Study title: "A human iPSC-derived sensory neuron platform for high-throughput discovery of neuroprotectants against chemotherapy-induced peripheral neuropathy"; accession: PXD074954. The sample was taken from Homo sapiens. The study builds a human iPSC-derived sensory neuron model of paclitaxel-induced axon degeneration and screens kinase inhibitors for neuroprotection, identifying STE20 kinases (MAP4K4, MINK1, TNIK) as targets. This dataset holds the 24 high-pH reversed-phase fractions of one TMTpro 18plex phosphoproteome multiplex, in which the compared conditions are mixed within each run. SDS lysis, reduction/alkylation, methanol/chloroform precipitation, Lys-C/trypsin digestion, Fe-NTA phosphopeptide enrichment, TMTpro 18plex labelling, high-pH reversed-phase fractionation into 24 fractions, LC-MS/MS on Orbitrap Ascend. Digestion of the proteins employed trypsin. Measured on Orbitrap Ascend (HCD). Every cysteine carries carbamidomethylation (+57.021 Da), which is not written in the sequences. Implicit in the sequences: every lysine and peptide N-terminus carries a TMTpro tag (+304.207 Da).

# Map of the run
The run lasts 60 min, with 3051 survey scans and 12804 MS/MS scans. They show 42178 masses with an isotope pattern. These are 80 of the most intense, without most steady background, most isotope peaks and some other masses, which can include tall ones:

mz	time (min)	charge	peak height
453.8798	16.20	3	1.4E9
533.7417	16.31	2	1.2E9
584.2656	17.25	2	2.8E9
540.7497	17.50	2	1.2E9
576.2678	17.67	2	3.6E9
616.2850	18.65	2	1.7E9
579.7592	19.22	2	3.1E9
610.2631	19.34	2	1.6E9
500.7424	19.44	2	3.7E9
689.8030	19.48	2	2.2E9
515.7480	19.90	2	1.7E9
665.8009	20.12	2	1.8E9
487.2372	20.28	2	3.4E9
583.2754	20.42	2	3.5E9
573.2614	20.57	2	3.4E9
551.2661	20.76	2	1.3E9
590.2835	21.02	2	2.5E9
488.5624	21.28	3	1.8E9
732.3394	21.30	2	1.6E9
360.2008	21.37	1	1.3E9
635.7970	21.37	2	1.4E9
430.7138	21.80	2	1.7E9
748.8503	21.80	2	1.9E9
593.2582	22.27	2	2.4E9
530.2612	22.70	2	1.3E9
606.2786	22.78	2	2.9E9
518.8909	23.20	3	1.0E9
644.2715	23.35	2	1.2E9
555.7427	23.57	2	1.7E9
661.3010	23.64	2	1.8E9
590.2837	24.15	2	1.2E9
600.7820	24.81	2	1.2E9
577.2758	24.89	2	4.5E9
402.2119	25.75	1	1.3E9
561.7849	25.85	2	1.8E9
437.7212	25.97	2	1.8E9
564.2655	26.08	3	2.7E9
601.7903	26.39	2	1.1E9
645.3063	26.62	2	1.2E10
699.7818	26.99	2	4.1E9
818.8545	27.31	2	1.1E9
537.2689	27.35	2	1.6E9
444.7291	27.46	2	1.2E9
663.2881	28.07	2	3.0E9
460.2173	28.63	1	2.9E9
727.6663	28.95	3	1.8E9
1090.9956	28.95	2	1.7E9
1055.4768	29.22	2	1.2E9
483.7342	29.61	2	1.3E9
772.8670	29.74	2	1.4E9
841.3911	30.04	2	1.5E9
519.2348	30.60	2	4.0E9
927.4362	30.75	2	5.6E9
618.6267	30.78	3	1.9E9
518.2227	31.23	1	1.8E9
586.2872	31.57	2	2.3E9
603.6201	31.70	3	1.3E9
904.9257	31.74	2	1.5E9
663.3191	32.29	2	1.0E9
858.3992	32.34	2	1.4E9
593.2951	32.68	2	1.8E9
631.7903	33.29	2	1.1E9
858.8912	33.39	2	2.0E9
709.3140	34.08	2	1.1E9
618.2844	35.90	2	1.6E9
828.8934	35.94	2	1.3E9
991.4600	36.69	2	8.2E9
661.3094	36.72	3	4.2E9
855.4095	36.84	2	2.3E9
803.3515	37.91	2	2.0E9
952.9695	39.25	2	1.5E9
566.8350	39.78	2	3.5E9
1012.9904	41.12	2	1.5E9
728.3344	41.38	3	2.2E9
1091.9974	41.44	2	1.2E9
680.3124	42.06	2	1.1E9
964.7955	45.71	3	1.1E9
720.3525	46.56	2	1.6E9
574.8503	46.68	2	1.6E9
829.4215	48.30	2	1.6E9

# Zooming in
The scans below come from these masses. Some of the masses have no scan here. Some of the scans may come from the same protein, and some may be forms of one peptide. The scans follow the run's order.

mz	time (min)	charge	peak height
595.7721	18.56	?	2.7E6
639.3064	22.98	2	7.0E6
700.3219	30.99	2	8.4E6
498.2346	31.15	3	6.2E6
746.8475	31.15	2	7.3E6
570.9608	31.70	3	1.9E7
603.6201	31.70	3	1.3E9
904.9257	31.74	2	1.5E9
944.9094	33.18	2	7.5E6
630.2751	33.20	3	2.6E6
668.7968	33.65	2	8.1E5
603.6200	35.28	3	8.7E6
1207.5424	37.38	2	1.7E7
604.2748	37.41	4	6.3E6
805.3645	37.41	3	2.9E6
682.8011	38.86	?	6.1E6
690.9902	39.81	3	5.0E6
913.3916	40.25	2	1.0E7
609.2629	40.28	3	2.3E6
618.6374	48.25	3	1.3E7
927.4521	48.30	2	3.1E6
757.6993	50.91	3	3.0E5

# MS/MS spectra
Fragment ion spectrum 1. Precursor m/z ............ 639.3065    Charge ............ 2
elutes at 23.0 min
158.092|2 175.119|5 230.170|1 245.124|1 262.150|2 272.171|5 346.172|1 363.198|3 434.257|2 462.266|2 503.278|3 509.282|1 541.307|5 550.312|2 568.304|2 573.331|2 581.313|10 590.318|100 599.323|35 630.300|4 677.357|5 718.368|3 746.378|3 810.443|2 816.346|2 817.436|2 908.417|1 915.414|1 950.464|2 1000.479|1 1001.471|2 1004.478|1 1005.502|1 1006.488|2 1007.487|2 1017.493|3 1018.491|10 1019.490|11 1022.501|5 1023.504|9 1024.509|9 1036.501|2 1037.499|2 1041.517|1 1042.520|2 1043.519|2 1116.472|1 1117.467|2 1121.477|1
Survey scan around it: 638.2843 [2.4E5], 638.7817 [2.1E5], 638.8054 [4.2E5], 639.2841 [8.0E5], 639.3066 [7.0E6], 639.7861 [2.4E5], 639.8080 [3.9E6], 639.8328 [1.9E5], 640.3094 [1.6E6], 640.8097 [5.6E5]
Assignments: y_1 = 175.119 | y_2 = 262.150 | y_3 = 363.198 | y_4 = 462.266 | y_6 = 677.357 | b_1 = 434.257 | b_4 = 816.346 | b_5 = 915.414 | y_1-NH3 = 158.092 | y_2-NH3 = 245.124 | y_3-NH3 = 346.172 | y_7-H3PO4 = 746.378 | b_2-H3PO4 = 503.278 | b_4-H3PO4 = 718.368 | b_5-H3PO4 = 817.436 | p-H2O(2+) = 630.300
Assignment: ES(ph)SQVTSR
Est. probability: 98%
Source protein: Vacuolar protein sorting-associated protein 45 (VPS45, Q9NRW7)

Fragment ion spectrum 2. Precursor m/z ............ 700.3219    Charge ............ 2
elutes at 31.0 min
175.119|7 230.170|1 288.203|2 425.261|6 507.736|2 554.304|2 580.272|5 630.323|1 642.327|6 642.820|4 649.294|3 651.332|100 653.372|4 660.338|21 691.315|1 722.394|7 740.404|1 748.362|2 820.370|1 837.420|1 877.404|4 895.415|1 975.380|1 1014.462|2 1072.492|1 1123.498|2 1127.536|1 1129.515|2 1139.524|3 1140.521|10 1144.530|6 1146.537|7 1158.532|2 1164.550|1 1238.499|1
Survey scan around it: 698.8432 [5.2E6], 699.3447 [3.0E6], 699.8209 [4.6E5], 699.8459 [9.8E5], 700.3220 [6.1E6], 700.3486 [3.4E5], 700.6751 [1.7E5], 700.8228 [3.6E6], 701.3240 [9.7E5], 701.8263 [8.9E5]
Assignments: y_1 = 175.119 | y_2 = 288.203 | y_3 = 425.261 | y_4 = 554.304 | y_5 = 653.372 | y_6 = 820.370 | b_2 = 580.272 | b_5 = 975.380 | y_6-H3PO4 = 722.394 | y_7-H3PO4 = 837.420 | b_3-H3PO4 = 649.294 | b_4-H3PO4 = 748.362 | b_5-H3PO4 = 877.404 | b_6-H3PO4 = 1014.462 | b_6-H3PO4(2+) = 507.736 | b_7-H3PO4 = 1127.536 | p-H3PO4(2+) = 651.332 | p-H2O(2+) = 691.315
Assignment: CDS(ph)VEHLR
Est. probability: 99%
Source protein: SH3 domain-binding protein 5-like (SH3BP5L, Q7L8J4)

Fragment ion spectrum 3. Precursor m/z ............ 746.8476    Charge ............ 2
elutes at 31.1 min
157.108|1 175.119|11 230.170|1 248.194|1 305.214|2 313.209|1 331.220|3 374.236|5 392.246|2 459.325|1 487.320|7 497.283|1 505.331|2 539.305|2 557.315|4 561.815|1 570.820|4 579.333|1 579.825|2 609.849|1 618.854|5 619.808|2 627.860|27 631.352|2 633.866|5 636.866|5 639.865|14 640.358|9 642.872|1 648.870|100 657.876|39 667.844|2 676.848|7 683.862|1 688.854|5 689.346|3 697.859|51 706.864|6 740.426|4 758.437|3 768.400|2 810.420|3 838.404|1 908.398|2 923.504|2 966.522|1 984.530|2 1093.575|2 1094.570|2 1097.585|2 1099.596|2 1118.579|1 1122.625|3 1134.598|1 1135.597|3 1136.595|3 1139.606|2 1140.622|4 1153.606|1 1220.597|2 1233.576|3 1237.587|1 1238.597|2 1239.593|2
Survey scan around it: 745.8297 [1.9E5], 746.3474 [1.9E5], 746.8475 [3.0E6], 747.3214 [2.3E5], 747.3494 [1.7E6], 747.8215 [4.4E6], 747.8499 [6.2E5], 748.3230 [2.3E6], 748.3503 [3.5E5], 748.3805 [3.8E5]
Assignments: y_1 = 175.119 | y_2 = 331.220 | y_4 = 557.315 | y_7 = 908.398 | y_1-H2O = 157.108 | y_2-H2O = 313.209 | y_4-H2O = 539.305 | y_7-H3PO4 = 810.420 | y_8-H3PO4 = 923.504 | b_2-H3PO4 = 487.320 | b_5-H3PO4 = 838.404 | b_8-H3PO4 = 1220.597 | p-H3PO4(2+) = 697.859 | cleaved tag = 305.214
Assignment: S(ph)LPSS(ph)PERR
Est. probability: 80%
Runners-up: S(ph)LPS(ph)SPERR (prob. 10%); SLPS(ph)S(ph)PERR (prob. 5%)
The fragments leave the site open.
Source protein: Protein phosphatase 1 regulatory subunit 3D (PPP1R3D, O95685)

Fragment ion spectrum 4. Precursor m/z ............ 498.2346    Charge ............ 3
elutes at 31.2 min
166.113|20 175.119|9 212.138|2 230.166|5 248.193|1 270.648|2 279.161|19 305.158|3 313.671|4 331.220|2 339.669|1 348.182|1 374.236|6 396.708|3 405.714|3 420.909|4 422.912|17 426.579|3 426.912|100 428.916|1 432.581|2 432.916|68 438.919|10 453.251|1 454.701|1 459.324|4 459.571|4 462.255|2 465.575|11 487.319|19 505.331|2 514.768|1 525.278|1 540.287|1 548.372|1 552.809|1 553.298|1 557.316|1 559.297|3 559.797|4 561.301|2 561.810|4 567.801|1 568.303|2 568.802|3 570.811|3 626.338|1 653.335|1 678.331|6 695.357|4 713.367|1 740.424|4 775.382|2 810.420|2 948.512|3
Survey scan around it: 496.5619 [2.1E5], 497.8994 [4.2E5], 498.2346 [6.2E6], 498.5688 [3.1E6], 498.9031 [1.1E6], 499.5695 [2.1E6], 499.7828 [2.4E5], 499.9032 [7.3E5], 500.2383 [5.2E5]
Assignments: y_1 = 175.119 | y_2 = 331.220 | y_2(2+) = 166.113 | y_4 = 557.316 | y_4(2+) = 279.161 | y_7(2+) = 454.701 | y_4-NH3 = 540.287 | y_4-NH3(2+) = 270.648 | y_5-H3PO4 = 626.338 | y_5-H3PO4(2+) = 313.671 | y_6-H3PO4 = 713.367 | y_7-H3PO4 = 810.420 | y_7-H3PO4(2+) = 405.714 | y_8-H3PO4(2+) = 462.255 | b_2-H3PO4 = 487.319 | p-H3PO4(3+) = 465.575
Assignment: S(ph)LPSS(ph)PERR
Est. probability: 98%
Source protein: Protein phosphatase 1 regulatory subunit 3D (PPP1R3D, O95685)

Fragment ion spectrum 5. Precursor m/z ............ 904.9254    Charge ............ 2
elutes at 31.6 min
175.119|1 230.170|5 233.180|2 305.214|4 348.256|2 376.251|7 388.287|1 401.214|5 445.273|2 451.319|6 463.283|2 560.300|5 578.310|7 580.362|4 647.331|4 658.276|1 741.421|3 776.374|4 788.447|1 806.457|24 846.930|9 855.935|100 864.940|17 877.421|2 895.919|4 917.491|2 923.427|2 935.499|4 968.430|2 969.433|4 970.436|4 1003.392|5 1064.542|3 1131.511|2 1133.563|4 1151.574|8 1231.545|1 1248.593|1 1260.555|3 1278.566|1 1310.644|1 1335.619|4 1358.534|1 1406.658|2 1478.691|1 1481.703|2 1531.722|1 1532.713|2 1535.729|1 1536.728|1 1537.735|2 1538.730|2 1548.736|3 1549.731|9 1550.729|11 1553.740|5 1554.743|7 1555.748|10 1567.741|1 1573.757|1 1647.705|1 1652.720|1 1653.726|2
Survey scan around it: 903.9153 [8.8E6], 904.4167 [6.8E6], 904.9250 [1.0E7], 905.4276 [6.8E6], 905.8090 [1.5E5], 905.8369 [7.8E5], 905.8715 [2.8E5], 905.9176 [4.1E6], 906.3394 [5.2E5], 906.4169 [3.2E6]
Assignments: y_1 = 451.319 | y_2 = 580.362 | y_4 = 806.457 | y_5 = 935.499 | y_6 = 1064.542 | y_7 = 1231.545 | b_1 = 376.251 | b_2 = 463.283 | b_3 = 578.310 | b_6 = 1003.392 | b_9 = 1358.534 | y_4-H2O = 788.447 | y_5-H2O = 917.491 | y_7-H3PO4 = 1133.563 | y_8-H3PO4 = 1248.593 | y_9-H3PO4 = 1335.619 | b_2-H2O = 445.273 | b_3-H2O = 560.300 | b_4-H3PO4 = 647.331 | b_5-H3PO4 = 776.374 | b_8-H3PO4 = 1131.511 | b_9-H3PO4 = 1260.555 | a_1 = 348.256 | p-H3PO4(2+) = 855.935 | p-H2O(2+) = 895.919 | cleaved tag = 305.214
Assignment: ASDS(ph)EEPEEK
Est. probability: 90%
Runners-up: AS(ph)DSEEPEEK (prob. 5%)
The fragments leave the site open.
Source protein: Endoplasmic reticulum junction formation protein lunapark (LNPK, Q9C0E8)

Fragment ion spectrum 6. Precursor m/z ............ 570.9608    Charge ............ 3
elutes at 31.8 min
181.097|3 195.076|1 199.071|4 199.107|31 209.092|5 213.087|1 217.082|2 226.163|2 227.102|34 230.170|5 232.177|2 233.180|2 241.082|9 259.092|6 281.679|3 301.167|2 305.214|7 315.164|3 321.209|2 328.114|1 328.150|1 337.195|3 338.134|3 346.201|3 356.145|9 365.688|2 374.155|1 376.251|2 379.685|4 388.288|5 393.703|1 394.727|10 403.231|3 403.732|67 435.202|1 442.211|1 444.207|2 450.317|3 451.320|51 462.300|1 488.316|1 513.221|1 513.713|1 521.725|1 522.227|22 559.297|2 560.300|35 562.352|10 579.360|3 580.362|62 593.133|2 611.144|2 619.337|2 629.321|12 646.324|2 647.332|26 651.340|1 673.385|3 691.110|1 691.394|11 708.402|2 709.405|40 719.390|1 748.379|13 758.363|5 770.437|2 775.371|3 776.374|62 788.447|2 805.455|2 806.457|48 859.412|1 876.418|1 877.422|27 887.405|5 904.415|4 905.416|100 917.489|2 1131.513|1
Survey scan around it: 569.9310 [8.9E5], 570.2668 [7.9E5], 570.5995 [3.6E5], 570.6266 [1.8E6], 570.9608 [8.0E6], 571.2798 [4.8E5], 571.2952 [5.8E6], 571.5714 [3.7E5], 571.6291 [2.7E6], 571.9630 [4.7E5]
Relative to scan 5, the neutral mass is about 97.98 Da lighter. The peaks in common include scan 5's b_1, y_1, y_2 and y_4. Shifted by that mass: that scan's b_6 to 905.416.
Assignments: y_1 = 451.320 | y_1(2+) = 226.163 | y_2 = 580.362 | y_3 = 709.405 | y_4 = 806.457 | y_4(2+) = 403.732 | b_1 = 376.251 | b_3 = 560.300 | b_4 = 647.332 | b_5 = 776.374 | b_6 = 905.416 | b_8 = 1131.513 | y_2-H2O = 562.352 | y_2-H2O(2+) = 281.679 | y_3-H2O = 691.394 | y_3-H2O(2+) = 346.201 | y_4-H2O = 788.447 | y_4-H2O(2+) = 394.727 | y_5-H2O = 917.489 | b_4-H2O = 629.321 | b_5-H2O = 758.363 | b_6-H2O = 887.405 | a_4 = 619.337 | a_5 = 748.379 | a_6 = 877.422 | int. SE-H2O = 199.071 | int. EP-CO = 199.107 | int. EP-H2O = 209.092 | int. SE = 217.082 | int. EP = 227.102 | int. EE-H2O = 241.082 | int. EE = 259.092 | int. EEP-H2O = 338.134 | int. EEP = 356.145 | cleaved tag = 305.214
Assignment: AS(-h2o)DSEEPEEK
Est. probability: 80%
Runners-up: ASD(-h2o)SEEPEEK (prob. 5%)
The fragments leave the site open.
Source protein: Endoplasmic reticulum junction formation protein lunapark (LNPK, Q9C0E8)

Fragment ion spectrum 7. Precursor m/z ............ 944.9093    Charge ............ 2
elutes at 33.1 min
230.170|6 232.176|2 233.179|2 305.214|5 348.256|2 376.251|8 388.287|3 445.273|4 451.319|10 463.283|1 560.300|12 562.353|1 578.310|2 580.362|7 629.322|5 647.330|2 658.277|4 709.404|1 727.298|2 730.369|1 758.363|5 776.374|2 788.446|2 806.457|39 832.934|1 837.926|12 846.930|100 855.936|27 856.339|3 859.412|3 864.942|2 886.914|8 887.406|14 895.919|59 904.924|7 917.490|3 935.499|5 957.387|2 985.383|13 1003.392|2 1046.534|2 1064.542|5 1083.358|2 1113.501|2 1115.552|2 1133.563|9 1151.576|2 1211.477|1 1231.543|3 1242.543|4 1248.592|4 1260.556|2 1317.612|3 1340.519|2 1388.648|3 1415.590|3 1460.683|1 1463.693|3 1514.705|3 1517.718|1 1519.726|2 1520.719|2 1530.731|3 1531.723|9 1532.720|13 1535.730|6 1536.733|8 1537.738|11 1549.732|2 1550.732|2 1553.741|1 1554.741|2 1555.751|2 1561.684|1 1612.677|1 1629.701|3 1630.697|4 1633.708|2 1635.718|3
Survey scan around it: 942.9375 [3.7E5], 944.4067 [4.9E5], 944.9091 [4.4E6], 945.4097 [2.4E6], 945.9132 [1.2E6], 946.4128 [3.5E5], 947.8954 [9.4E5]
Against scan 5, the neutral mass is about 79.97 Da heavier. The peaks in common include that scan's b_1, y_1, y_2, y_4, y_5, y_6 and y_7. Moved by the same mass: that scan's b_3 to 658.277, b_6 to 1083.358.
Assignments: y_1 = 451.319 | y_2 = 580.362 | y_3 = 709.404 | y_4 = 806.457 | y_5 = 935.499 | y_6 = 1064.542 | y_7 = 1231.543 | b_1 = 376.251 | b_3 = 658.277 | b_6 = 1083.358 | y_2-H2O = 562.353 | y_4-H2O = 788.446 | y_5-H2O = 917.490 | y_6-H2O = 1046.534 | y_7-H3PO4 = 1133.563 | y_8-H3PO4 = 1248.592 | y_9-H3PO4 = 1415.590 | b_2-H3PO4 = 445.273 | b_3-H3PO4 = 560.300 | b_4-H3PO4 = 727.298 | b_5-H3PO4 = 856.339 | b_6-H3PO4 = 985.383 | b_8-H3PO4 = 1211.477 | b_9-H3PO4 = 1340.519 | a_1 = 348.256 | p-H3PO4(2+) = 895.919 | cleaved tag = 305.214
Assignment: AS(ph)DS(ph)EEPEEK
Est. probability: 99%
Source protein: Endoplasmic reticulum junction formation protein lunapark (LNPK, Q9C0E8)

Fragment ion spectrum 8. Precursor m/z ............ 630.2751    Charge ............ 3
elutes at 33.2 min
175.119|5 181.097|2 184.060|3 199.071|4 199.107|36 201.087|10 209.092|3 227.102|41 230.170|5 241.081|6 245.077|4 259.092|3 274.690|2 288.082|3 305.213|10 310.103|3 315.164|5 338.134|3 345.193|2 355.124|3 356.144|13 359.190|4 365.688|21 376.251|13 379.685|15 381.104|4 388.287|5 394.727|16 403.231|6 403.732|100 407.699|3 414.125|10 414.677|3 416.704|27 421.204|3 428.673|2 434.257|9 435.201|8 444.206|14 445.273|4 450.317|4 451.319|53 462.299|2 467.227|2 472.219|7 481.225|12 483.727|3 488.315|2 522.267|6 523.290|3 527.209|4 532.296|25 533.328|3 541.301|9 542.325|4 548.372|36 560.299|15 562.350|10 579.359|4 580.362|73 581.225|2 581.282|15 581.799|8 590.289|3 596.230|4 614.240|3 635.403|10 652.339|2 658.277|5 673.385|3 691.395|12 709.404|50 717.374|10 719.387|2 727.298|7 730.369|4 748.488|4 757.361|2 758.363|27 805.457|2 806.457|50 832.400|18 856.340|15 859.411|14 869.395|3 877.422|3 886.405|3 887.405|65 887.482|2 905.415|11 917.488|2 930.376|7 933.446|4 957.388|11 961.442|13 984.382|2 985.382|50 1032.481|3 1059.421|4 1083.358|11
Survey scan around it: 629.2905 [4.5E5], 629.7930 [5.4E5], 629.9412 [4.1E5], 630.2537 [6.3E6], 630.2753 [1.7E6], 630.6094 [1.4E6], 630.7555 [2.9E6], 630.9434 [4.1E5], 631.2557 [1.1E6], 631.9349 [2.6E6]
The same neutral mass as scan 7, at another charge and at about the same time. Shared peaks include scan 7's b_1, b_3, b_6, y_1, y_2, y_3 and y_4.
Assignments: y_1 = 451.319 | y_2 = 580.362 | y_3 = 709.404 | y_4 = 806.457 | y_4(2+) = 403.732 | b_1 = 376.251 | b_3 = 658.277 | b_6 = 1083.358 | y_2-H2O = 562.350 | y_3-H2O = 691.395 | y_4-H2O(2+) = 394.727 | y_5-H2O = 917.488 | b_2-H3PO4 = 445.273 | b_3-H3PO4 = 560.299 | b_4-H3PO4 = 727.298 | b_5-H3PO4 = 856.340 | b_6-H3PO4 = 985.382 | int. EP-CO = 199.107 | int. EP-H2O = 209.092 | int. EP = 227.102 | int. EE-H2O = 241.081 | int. EE = 259.092 | int. EEP-H2O = 338.134 | int. EEP = 356.144 | cleaved tag = 305.213
Assignment: AS(ph)DS(ph)EEPEEK
Est. probability: 99%
Source protein: Endoplasmic reticulum junction formation protein lunapark (LNPK, Q9C0E8)

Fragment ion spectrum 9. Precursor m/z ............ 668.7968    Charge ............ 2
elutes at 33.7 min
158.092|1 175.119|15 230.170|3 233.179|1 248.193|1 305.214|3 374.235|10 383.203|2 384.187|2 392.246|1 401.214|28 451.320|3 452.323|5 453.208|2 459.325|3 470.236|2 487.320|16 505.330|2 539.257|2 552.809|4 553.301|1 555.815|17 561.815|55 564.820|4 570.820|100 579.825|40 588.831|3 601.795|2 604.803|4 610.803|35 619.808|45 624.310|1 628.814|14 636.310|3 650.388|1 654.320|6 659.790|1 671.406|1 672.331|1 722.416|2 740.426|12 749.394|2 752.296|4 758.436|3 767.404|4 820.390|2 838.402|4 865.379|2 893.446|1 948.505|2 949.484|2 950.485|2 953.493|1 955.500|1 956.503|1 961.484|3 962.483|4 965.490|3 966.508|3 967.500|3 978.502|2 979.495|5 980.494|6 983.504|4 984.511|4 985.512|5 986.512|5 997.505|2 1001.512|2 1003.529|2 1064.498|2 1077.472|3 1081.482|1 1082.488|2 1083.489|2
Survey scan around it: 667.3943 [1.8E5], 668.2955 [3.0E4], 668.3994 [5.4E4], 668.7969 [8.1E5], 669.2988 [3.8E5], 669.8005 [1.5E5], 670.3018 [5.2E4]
Assignments: y_1 = 175.119 | y_3 = 401.214 | y_6 = 752.296 | y_7 = 865.379 | y_1-NH3 = 158.092 | y_3-H2O = 383.203 | y_3-NH3 = 384.187 | y_4-H3PO4 = 470.236 | y_6-H3PO4 = 654.320 | y_7-H3PO4 = 767.404 | b_2-H3PO4 = 487.320 | b_4-H3PO4 = 671.406 | b_5-H3PO4 = 838.402 | b_7-H3PO4 = 1064.498 | p-H3PO4(2+) = 619.808 | p-H2O(2+) = 659.790 | cleaved tag = 305.214
Assignment: S(ph)LPSS(ph)PER
Est. probability: 99%
Source protein: Protein phosphatase 1 regulatory subunit 3D (PPP1R3D, O95685)

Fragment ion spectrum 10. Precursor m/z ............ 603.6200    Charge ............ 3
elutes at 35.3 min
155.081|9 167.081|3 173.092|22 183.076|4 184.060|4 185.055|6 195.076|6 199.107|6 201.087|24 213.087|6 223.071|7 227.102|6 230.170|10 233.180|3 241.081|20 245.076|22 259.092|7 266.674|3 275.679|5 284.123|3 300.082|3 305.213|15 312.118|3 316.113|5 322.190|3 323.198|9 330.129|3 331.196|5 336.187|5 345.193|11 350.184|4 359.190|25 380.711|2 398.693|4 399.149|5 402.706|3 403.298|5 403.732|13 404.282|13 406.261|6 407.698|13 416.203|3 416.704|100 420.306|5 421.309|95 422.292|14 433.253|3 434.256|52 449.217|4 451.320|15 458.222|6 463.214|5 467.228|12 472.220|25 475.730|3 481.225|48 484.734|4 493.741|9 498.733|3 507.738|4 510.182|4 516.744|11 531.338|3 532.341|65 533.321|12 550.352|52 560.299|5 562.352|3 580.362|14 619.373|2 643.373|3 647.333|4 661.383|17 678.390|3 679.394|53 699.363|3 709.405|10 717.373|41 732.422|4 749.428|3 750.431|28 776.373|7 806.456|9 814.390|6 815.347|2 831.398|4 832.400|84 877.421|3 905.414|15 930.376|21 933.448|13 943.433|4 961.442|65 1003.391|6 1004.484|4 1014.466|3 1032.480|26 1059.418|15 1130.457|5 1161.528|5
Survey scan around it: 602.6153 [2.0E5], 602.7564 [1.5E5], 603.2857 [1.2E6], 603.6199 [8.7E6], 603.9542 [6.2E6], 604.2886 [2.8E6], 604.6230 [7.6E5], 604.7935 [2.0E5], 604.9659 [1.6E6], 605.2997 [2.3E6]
Assignments: y_1 = 451.320 | y_2 = 580.362 | y_3 = 709.405 | y_4 = 806.456 | y_4(2+) = 403.732 | b_6 = 1003.391 | y_2-H2O = 562.352 | b_3-H3PO4 = 560.299 | b_4-H3PO4 = 647.333 | b_5-H3PO4 = 776.373 | b_6-H3PO4 = 905.414 | cleaved tag = 305.213
Assignment: AS(ph)DSEEPEEK
Est. probability: 50%
Runners-up: ASDS(ph)EEPEEK (prob. 40%)
The fragments leave the site open.
Source protein: Endoplasmic reticulum junction formation protein lunapark (LNPK, Q9C0E8)

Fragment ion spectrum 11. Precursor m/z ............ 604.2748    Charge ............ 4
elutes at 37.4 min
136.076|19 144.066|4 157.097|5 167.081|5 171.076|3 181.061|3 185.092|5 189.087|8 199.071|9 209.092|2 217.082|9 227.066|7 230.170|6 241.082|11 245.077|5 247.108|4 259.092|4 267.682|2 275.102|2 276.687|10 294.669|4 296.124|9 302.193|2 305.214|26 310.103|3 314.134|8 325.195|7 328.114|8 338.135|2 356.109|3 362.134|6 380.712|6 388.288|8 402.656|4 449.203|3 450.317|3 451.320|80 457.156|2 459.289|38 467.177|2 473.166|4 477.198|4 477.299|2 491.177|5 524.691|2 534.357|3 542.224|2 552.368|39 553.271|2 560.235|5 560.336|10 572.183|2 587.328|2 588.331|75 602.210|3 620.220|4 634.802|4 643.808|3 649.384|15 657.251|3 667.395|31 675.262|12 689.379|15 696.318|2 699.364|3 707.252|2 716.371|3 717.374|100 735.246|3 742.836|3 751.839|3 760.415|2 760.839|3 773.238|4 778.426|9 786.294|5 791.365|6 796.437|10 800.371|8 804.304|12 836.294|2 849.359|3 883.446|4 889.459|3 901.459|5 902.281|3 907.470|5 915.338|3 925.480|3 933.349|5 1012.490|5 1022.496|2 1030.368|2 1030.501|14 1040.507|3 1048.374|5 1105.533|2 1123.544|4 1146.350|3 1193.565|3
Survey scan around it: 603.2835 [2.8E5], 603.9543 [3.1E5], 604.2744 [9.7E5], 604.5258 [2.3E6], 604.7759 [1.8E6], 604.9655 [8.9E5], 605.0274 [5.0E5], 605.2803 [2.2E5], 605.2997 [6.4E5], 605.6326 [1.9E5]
Assignments: y_1 = 451.320 | y_2 = 552.368 | y_2(2+) = 276.687 | y_3 = 667.395 | y_4 = 796.437 | y_5 = 925.480 | y_6 = 1040.507 | y_11(2+) = 849.359 | b_2 = 459.289 | b_3 = 588.331 | b_4 = 717.374 | b_6 = 901.459 | b_7 = 1030.501 | b_8 = 1193.565 | y_2-H2O = 534.357 | y_2-H2O(2+) = 267.682 | y_3-H2O = 649.384 | y_3-H2O(2+) = 325.195 | y_4-H2O = 778.426 | y_5-H2O = 907.470 | y_6-H2O = 1022.496 | y_7-H3PO4 = 1123.544 | y_8-H3PO4(2+) = 643.808 | y_10-H3PO4(2+) = 751.839 | y_11-H3PO4(2+) = 800.371 | b_4-H2O = 699.364 | b_6-H2O = 883.446 | b_7-H2O = 1012.490 | a_3 = 560.336 | a_4 = 689.379 | int. PS-CO = 157.097 | int. PS-H2O = 167.081 | int. PS = 185.092 | int. SE-CO = 189.087 | int. SE-H2O = 199.071 | int. SE = 217.082 | int. DE-H2O = 227.066 | int. EE-H2O = 241.082 | int. DE = 245.077 | int. EE = 259.092 | int. EPS-H2O = 296.124 | int. EPS = 314.134 | int. PSEY = 477.198 | int. PSEYT(ph)D = 773.238 | immonium Y = 136.076 | cleaved tag = 305.214
Assignment: PGEEPSEYT(ph)DEEDTK
Est. probability: 99%
Source protein: Membrane-associated progesterone receptor component 2 (PGRMC2, O15173)

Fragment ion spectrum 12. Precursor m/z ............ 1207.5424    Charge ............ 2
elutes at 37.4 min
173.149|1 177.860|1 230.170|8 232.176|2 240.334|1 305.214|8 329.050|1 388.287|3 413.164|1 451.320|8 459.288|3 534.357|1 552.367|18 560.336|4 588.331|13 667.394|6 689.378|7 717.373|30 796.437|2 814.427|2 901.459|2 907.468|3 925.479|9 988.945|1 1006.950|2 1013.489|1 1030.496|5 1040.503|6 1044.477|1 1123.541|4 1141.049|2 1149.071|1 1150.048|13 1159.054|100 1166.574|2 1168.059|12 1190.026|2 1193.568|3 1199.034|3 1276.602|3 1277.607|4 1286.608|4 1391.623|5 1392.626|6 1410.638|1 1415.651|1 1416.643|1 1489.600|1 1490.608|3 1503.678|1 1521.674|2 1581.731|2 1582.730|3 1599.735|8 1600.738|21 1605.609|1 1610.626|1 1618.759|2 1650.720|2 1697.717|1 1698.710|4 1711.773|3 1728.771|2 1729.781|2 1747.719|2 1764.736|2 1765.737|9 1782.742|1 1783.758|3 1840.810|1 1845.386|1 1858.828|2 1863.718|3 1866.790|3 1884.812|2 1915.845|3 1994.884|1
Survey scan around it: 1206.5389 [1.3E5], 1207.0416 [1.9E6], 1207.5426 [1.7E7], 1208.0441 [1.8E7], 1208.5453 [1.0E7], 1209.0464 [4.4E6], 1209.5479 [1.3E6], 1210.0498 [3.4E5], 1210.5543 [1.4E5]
The same neutral mass as scan 11, at another charge and at about the same time. Recurring here: that scan's b_7, b_8, y_1, y_2, y_3, y_4, y_5 and y_6.
Assignments: y_1 = 451.320 | y_2 = 552.367 | y_3 = 667.394 | y_4 = 796.437 | y_5 = 925.479 | y_6 = 1040.503 | y_11 = 1697.717 | b_2 = 459.288 | b_3 = 588.331 | b_4 = 717.373 | b_5 = 814.427 | b_6 = 901.459 | b_7 = 1030.496 | b_8 = 1193.568 | b_10 = 1489.600 | y_2-H2O = 534.357 | y_5-H2O = 907.468 | y_7-H3PO4 = 1123.541 | y_8-H3PO4 = 1286.608 | y_9-H3PO4 = 1415.651 | y_11-H3PO4 = 1599.735 | y_12-H3PO4 = 1728.771 | b_9-H3PO4 = 1276.602 | b_10-H3PO4 = 1391.623 | b_13-H3PO4 = 1764.736 | a_3 = 560.336 | a_4 = 689.378 | p-NH3(2+) = 1199.034 | int. GEEP = 413.164 | cleaved tag = 305.214 | b_9-H3PO4 isotope = 1277.607 | b_10-H3PO4 isotope = 1392.626 | y_9-H3PO4 isotope = 1416.643 | y_12-H3PO4 isotope = 1729.781
Assignment: PGEEPSEYT(ph)DEEDTK
Est. probability: 99%
Source protein: Membrane-associated progesterone receptor component 2 (PGRMC2, O15173)

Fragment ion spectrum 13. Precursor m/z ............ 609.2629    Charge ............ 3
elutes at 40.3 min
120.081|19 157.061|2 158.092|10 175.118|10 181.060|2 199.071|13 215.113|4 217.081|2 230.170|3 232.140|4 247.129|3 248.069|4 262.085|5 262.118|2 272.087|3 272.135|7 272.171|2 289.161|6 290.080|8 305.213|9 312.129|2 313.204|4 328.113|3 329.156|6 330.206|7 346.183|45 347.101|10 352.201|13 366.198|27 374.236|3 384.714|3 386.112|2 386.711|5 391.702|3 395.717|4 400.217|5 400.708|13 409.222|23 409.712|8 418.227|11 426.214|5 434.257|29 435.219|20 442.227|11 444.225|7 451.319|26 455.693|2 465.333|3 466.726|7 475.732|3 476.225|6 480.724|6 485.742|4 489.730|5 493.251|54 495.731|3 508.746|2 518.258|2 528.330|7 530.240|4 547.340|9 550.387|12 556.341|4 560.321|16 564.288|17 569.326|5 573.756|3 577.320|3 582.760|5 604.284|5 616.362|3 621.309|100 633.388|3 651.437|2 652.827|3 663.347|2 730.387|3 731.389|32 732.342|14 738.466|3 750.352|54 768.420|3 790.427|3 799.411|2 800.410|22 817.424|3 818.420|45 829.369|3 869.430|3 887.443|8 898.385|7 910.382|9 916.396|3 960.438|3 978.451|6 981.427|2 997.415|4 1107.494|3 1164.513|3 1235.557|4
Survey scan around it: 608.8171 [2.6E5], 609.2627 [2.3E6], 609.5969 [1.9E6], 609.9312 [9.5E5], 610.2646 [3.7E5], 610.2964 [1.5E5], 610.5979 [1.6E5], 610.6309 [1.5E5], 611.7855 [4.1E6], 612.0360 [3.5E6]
Assignments: y_1 = 175.118 | y_2 = 232.140 | y_3 = 289.161 | y_4 = 346.183 | y_5 = 493.251 | y_5(2+) = 247.129 | y_6 = 564.288 | y_7 = 621.309 | y_8 = 750.352 | y_9 = 910.382 | y_9(2+) = 455.693 | y_10 = 997.415 | b_1 = 434.257 | b_2 = 547.340 | b_4 = 829.369 | b_5 = 916.396 | y_1-NH3 = 158.092 | y_2-NH3 = 215.113 | y_3-NH3 = 272.135 | y_4-NH3 = 329.156 | y_5-NH3 = 476.225 | y_7-NH3 = 604.284 | y_8-H2O = 732.342 | b_3-H3PO4 = 616.362 | b_4-H3PO4 = 731.389 | b_5-H3PO4 = 818.420 | b_5-H2O = 898.385 | b_6-H3PO4 = 978.451 | b_7-H3PO4 = 1107.494 | b_8-H3PO4 = 1164.513 | b_9-H3PO4 = 1235.557 | int. SC = 248.069 | int. CE-CO = 262.085 | int. FGG = 262.118 | int. CE = 290.080 | int. CEG = 347.101 | immonium F = 120.081 | cleaved tag = 305.213
Assignment: ELS(ph)DSCEGAFGGGR
Est. probability: 99%
Source protein: Serine/threonine-protein kinase WNK2 (WNK2, Q9Y3S1)

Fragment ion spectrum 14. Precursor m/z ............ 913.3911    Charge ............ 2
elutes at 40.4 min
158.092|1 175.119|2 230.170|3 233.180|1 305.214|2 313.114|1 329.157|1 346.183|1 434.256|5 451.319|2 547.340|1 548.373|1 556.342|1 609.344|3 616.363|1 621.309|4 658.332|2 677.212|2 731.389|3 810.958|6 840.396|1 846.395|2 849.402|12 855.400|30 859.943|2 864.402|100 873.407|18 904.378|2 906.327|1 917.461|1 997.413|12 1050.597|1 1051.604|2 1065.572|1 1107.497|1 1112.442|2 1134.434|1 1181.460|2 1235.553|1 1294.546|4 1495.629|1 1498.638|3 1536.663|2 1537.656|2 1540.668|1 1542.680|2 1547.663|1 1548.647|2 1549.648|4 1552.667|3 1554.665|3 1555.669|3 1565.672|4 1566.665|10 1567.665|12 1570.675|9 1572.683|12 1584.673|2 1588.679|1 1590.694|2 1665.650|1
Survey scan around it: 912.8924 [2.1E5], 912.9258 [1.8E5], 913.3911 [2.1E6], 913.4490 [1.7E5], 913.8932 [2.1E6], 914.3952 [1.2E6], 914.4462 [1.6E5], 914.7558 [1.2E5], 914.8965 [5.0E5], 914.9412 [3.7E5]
Same neutral mass as scan 13, in a different charge state and at about the same time. Shared peaks include that scan's b_1, b_2, y_1, y_4, y_7 and y_10.
Assignments: y_1 = 175.119 | y_4 = 346.183 | y_7 = 621.309 | y_10 = 997.413 | y_11 = 1112.442 | b_1 = 434.256 | b_2 = 547.340 | y_1-NH3 = 158.092 | y_4-NH3 = 329.157 | y_12-H3PO4 = 1181.460 | y_13-H3PO4 = 1294.546 | b_3-H3PO4 = 616.363 | b_4-H3PO4 = 731.389 | b_7-H3PO4 = 1107.497 | b_9-H3PO4 = 1235.553 | p-H3PO4(2+) = 864.402 | p-H2O(2+) = 904.378 | cleaved tag = 305.214
Assignment: ELS(ph)DSCEGAFGGGR
Est. probability: 99%
Source protein: Serine/threonine-protein kinase WNK2 (WNK2, Q9Y3S1)

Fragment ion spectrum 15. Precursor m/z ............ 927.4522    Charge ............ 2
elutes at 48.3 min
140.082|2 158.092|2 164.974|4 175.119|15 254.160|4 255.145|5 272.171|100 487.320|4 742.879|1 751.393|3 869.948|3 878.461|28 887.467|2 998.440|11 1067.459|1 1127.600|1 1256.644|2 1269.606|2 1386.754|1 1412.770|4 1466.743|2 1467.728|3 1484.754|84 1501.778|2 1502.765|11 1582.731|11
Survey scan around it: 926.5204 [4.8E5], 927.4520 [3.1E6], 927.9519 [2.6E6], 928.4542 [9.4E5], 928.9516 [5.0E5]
Assignments: y_1 = 175.119 | y_2 = 272.171 | y_10 = 1269.606 | b_10 = 1582.731 | y_1-NH3 = 158.092 | y_2-H2O = 254.160 | y_2-NH3 = 255.145 | y_8-H2O = 998.440 | b_2-H3PO4 = 487.320 | b_7-H3PO4 = 1127.600 | b_8-H3PO4 = 1256.644 | b_10-H3PO4 = 1484.754 | b_10-H3PO4(2+) = 742.879 | p-H3PO4(2+) = 878.461
Assignment: LS(ph)PREEEELDPR
Est. probability: 99%
Source protein: SH3 domain-binding protein 5-like (SH3BP5L, Q7L8J4)

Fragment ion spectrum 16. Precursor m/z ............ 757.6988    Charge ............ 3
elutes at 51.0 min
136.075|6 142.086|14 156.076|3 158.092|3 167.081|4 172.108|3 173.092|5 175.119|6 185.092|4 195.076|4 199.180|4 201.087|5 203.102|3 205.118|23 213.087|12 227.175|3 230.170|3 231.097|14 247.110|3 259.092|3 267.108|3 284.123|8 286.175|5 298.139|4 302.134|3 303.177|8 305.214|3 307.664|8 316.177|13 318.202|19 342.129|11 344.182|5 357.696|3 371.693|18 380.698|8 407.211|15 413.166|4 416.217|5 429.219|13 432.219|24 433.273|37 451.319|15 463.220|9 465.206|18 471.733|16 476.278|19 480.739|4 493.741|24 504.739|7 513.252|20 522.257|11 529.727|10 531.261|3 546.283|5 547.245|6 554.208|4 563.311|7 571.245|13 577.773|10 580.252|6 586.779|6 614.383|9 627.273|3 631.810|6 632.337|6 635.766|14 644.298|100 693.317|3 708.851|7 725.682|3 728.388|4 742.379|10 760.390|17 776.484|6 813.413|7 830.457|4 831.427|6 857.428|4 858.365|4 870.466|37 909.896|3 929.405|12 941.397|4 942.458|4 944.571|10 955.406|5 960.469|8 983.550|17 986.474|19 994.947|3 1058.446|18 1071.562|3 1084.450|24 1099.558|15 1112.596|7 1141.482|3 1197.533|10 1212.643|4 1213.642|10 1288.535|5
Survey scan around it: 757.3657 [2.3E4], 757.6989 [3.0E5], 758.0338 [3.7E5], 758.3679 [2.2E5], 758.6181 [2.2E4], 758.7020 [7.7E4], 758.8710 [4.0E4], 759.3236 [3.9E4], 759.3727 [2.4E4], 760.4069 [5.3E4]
Assignments: y_1 = 175.119 | y_3 = 303.177 | y_4 = 432.219 | y_5 = 547.245 | y_6 = 644.298 | y_8 = 870.466 | y_9 = 983.550 | y_10 = 1112.596 | y_11 = 1213.642 | b_3 = 476.278 | b_4 = 563.311 | b_6 = 858.365 | b_7 = 929.405 | b_8 = 1058.446 | b_10 = 1288.535 | y_1-NH3 = 158.092 | y_6-NH3 = 627.273 | b_5-H3PO4 = 632.337 | b_6-H3PO4 = 760.390 | b_7-H3PO4 = 831.427 | b_8-H3PO4 = 960.469 | b_9-H2O = 1141.482 | int. AET-H2O = 284.123 | int. AET = 302.134 | int. PDE = 342.129 | int. TEL = 344.182 | int. PDEA = 413.166 | cleaved tag = 305.214
Assignment: GGGSS(ph)QAETELLIPDEAGR
Est. probability: 98%
Source protein: Ubiquitin carboxyl-terminal hydrolase 20 (USP20, Q9Y2K6)

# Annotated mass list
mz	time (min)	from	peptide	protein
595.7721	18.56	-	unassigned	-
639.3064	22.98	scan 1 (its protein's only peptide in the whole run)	ES(ph)SQVTSR	VPS45 (rests on one peptide)
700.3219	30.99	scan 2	CDS(ph)VEHLR	SH3BP5L
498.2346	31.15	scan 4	S(ph)LPSS(ph)PERR	PPP1R3D
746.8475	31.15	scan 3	S(ph)LPSS(ph)PERR (site uncertain)	PPP1R3D
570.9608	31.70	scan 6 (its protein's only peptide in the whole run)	AS(-h2o)DSEEPEEK (site uncertain)	LNPK (rests on one peptide)
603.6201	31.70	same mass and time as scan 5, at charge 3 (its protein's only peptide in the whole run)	ASDS(ph)EEPEEK (site uncertain)	LNPK (rests on one peptide)
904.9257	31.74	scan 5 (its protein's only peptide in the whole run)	ASDS(ph)EEPEEK (site uncertain)	LNPK (rests on one peptide)
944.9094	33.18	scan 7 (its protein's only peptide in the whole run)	AS(ph)DS(ph)EEPEEK	LNPK (rests on one peptide)
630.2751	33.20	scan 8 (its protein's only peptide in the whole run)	AS(ph)DS(ph)EEPEEK	LNPK (rests on one peptide)
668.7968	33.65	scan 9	S(ph)LPSS(ph)PER	PPP1R3D
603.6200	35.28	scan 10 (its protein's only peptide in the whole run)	AS(ph)DSEEPEEK (site uncertain)	LNPK (rests on one peptide)
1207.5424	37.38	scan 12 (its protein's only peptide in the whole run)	PGEEPSEYT(ph)DEEDTK	PGRMC2 (rests on one peptide)
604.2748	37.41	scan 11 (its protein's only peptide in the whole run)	PGEEPSEYT(ph)DEEDTK	PGRMC2 (rests on one peptide)
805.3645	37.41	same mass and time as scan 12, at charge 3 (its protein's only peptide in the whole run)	PGEEPSEYT(ph)DEEDTK	PGRMC2 (rests on one peptide)
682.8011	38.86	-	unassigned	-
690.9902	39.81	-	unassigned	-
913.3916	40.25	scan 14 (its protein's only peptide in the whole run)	ELS(ph)DSCEGAFGGGR	WNK2 (rests on one peptide)
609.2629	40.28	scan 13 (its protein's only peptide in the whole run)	ELS(ph)DSCEGAFGGGR	WNK2 (rests on one peptide)
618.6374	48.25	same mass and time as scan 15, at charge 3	LS(ph)PREEEELDPR	SH3BP5L
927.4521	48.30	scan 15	LS(ph)PREEEELDPR	SH3BP5L
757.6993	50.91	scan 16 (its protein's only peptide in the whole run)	GGGSS(ph)QAETELLIPDEAGR	USP20 (rests on one peptide)

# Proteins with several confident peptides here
- Scans 2 and 15: 2 peptides of SH3 domain-binding protein 5-like (SH3BP5L, Q7L8J4). These scans cover residues 48-59 and 348-355 of its 393 residues.
- Scans 3, 4 and 9: 2 peptides of Protein phosphatase 1 regulatory subunit 3D (PPP1R3D, O95685). These scans cover residues 74-82 of its 299 residues.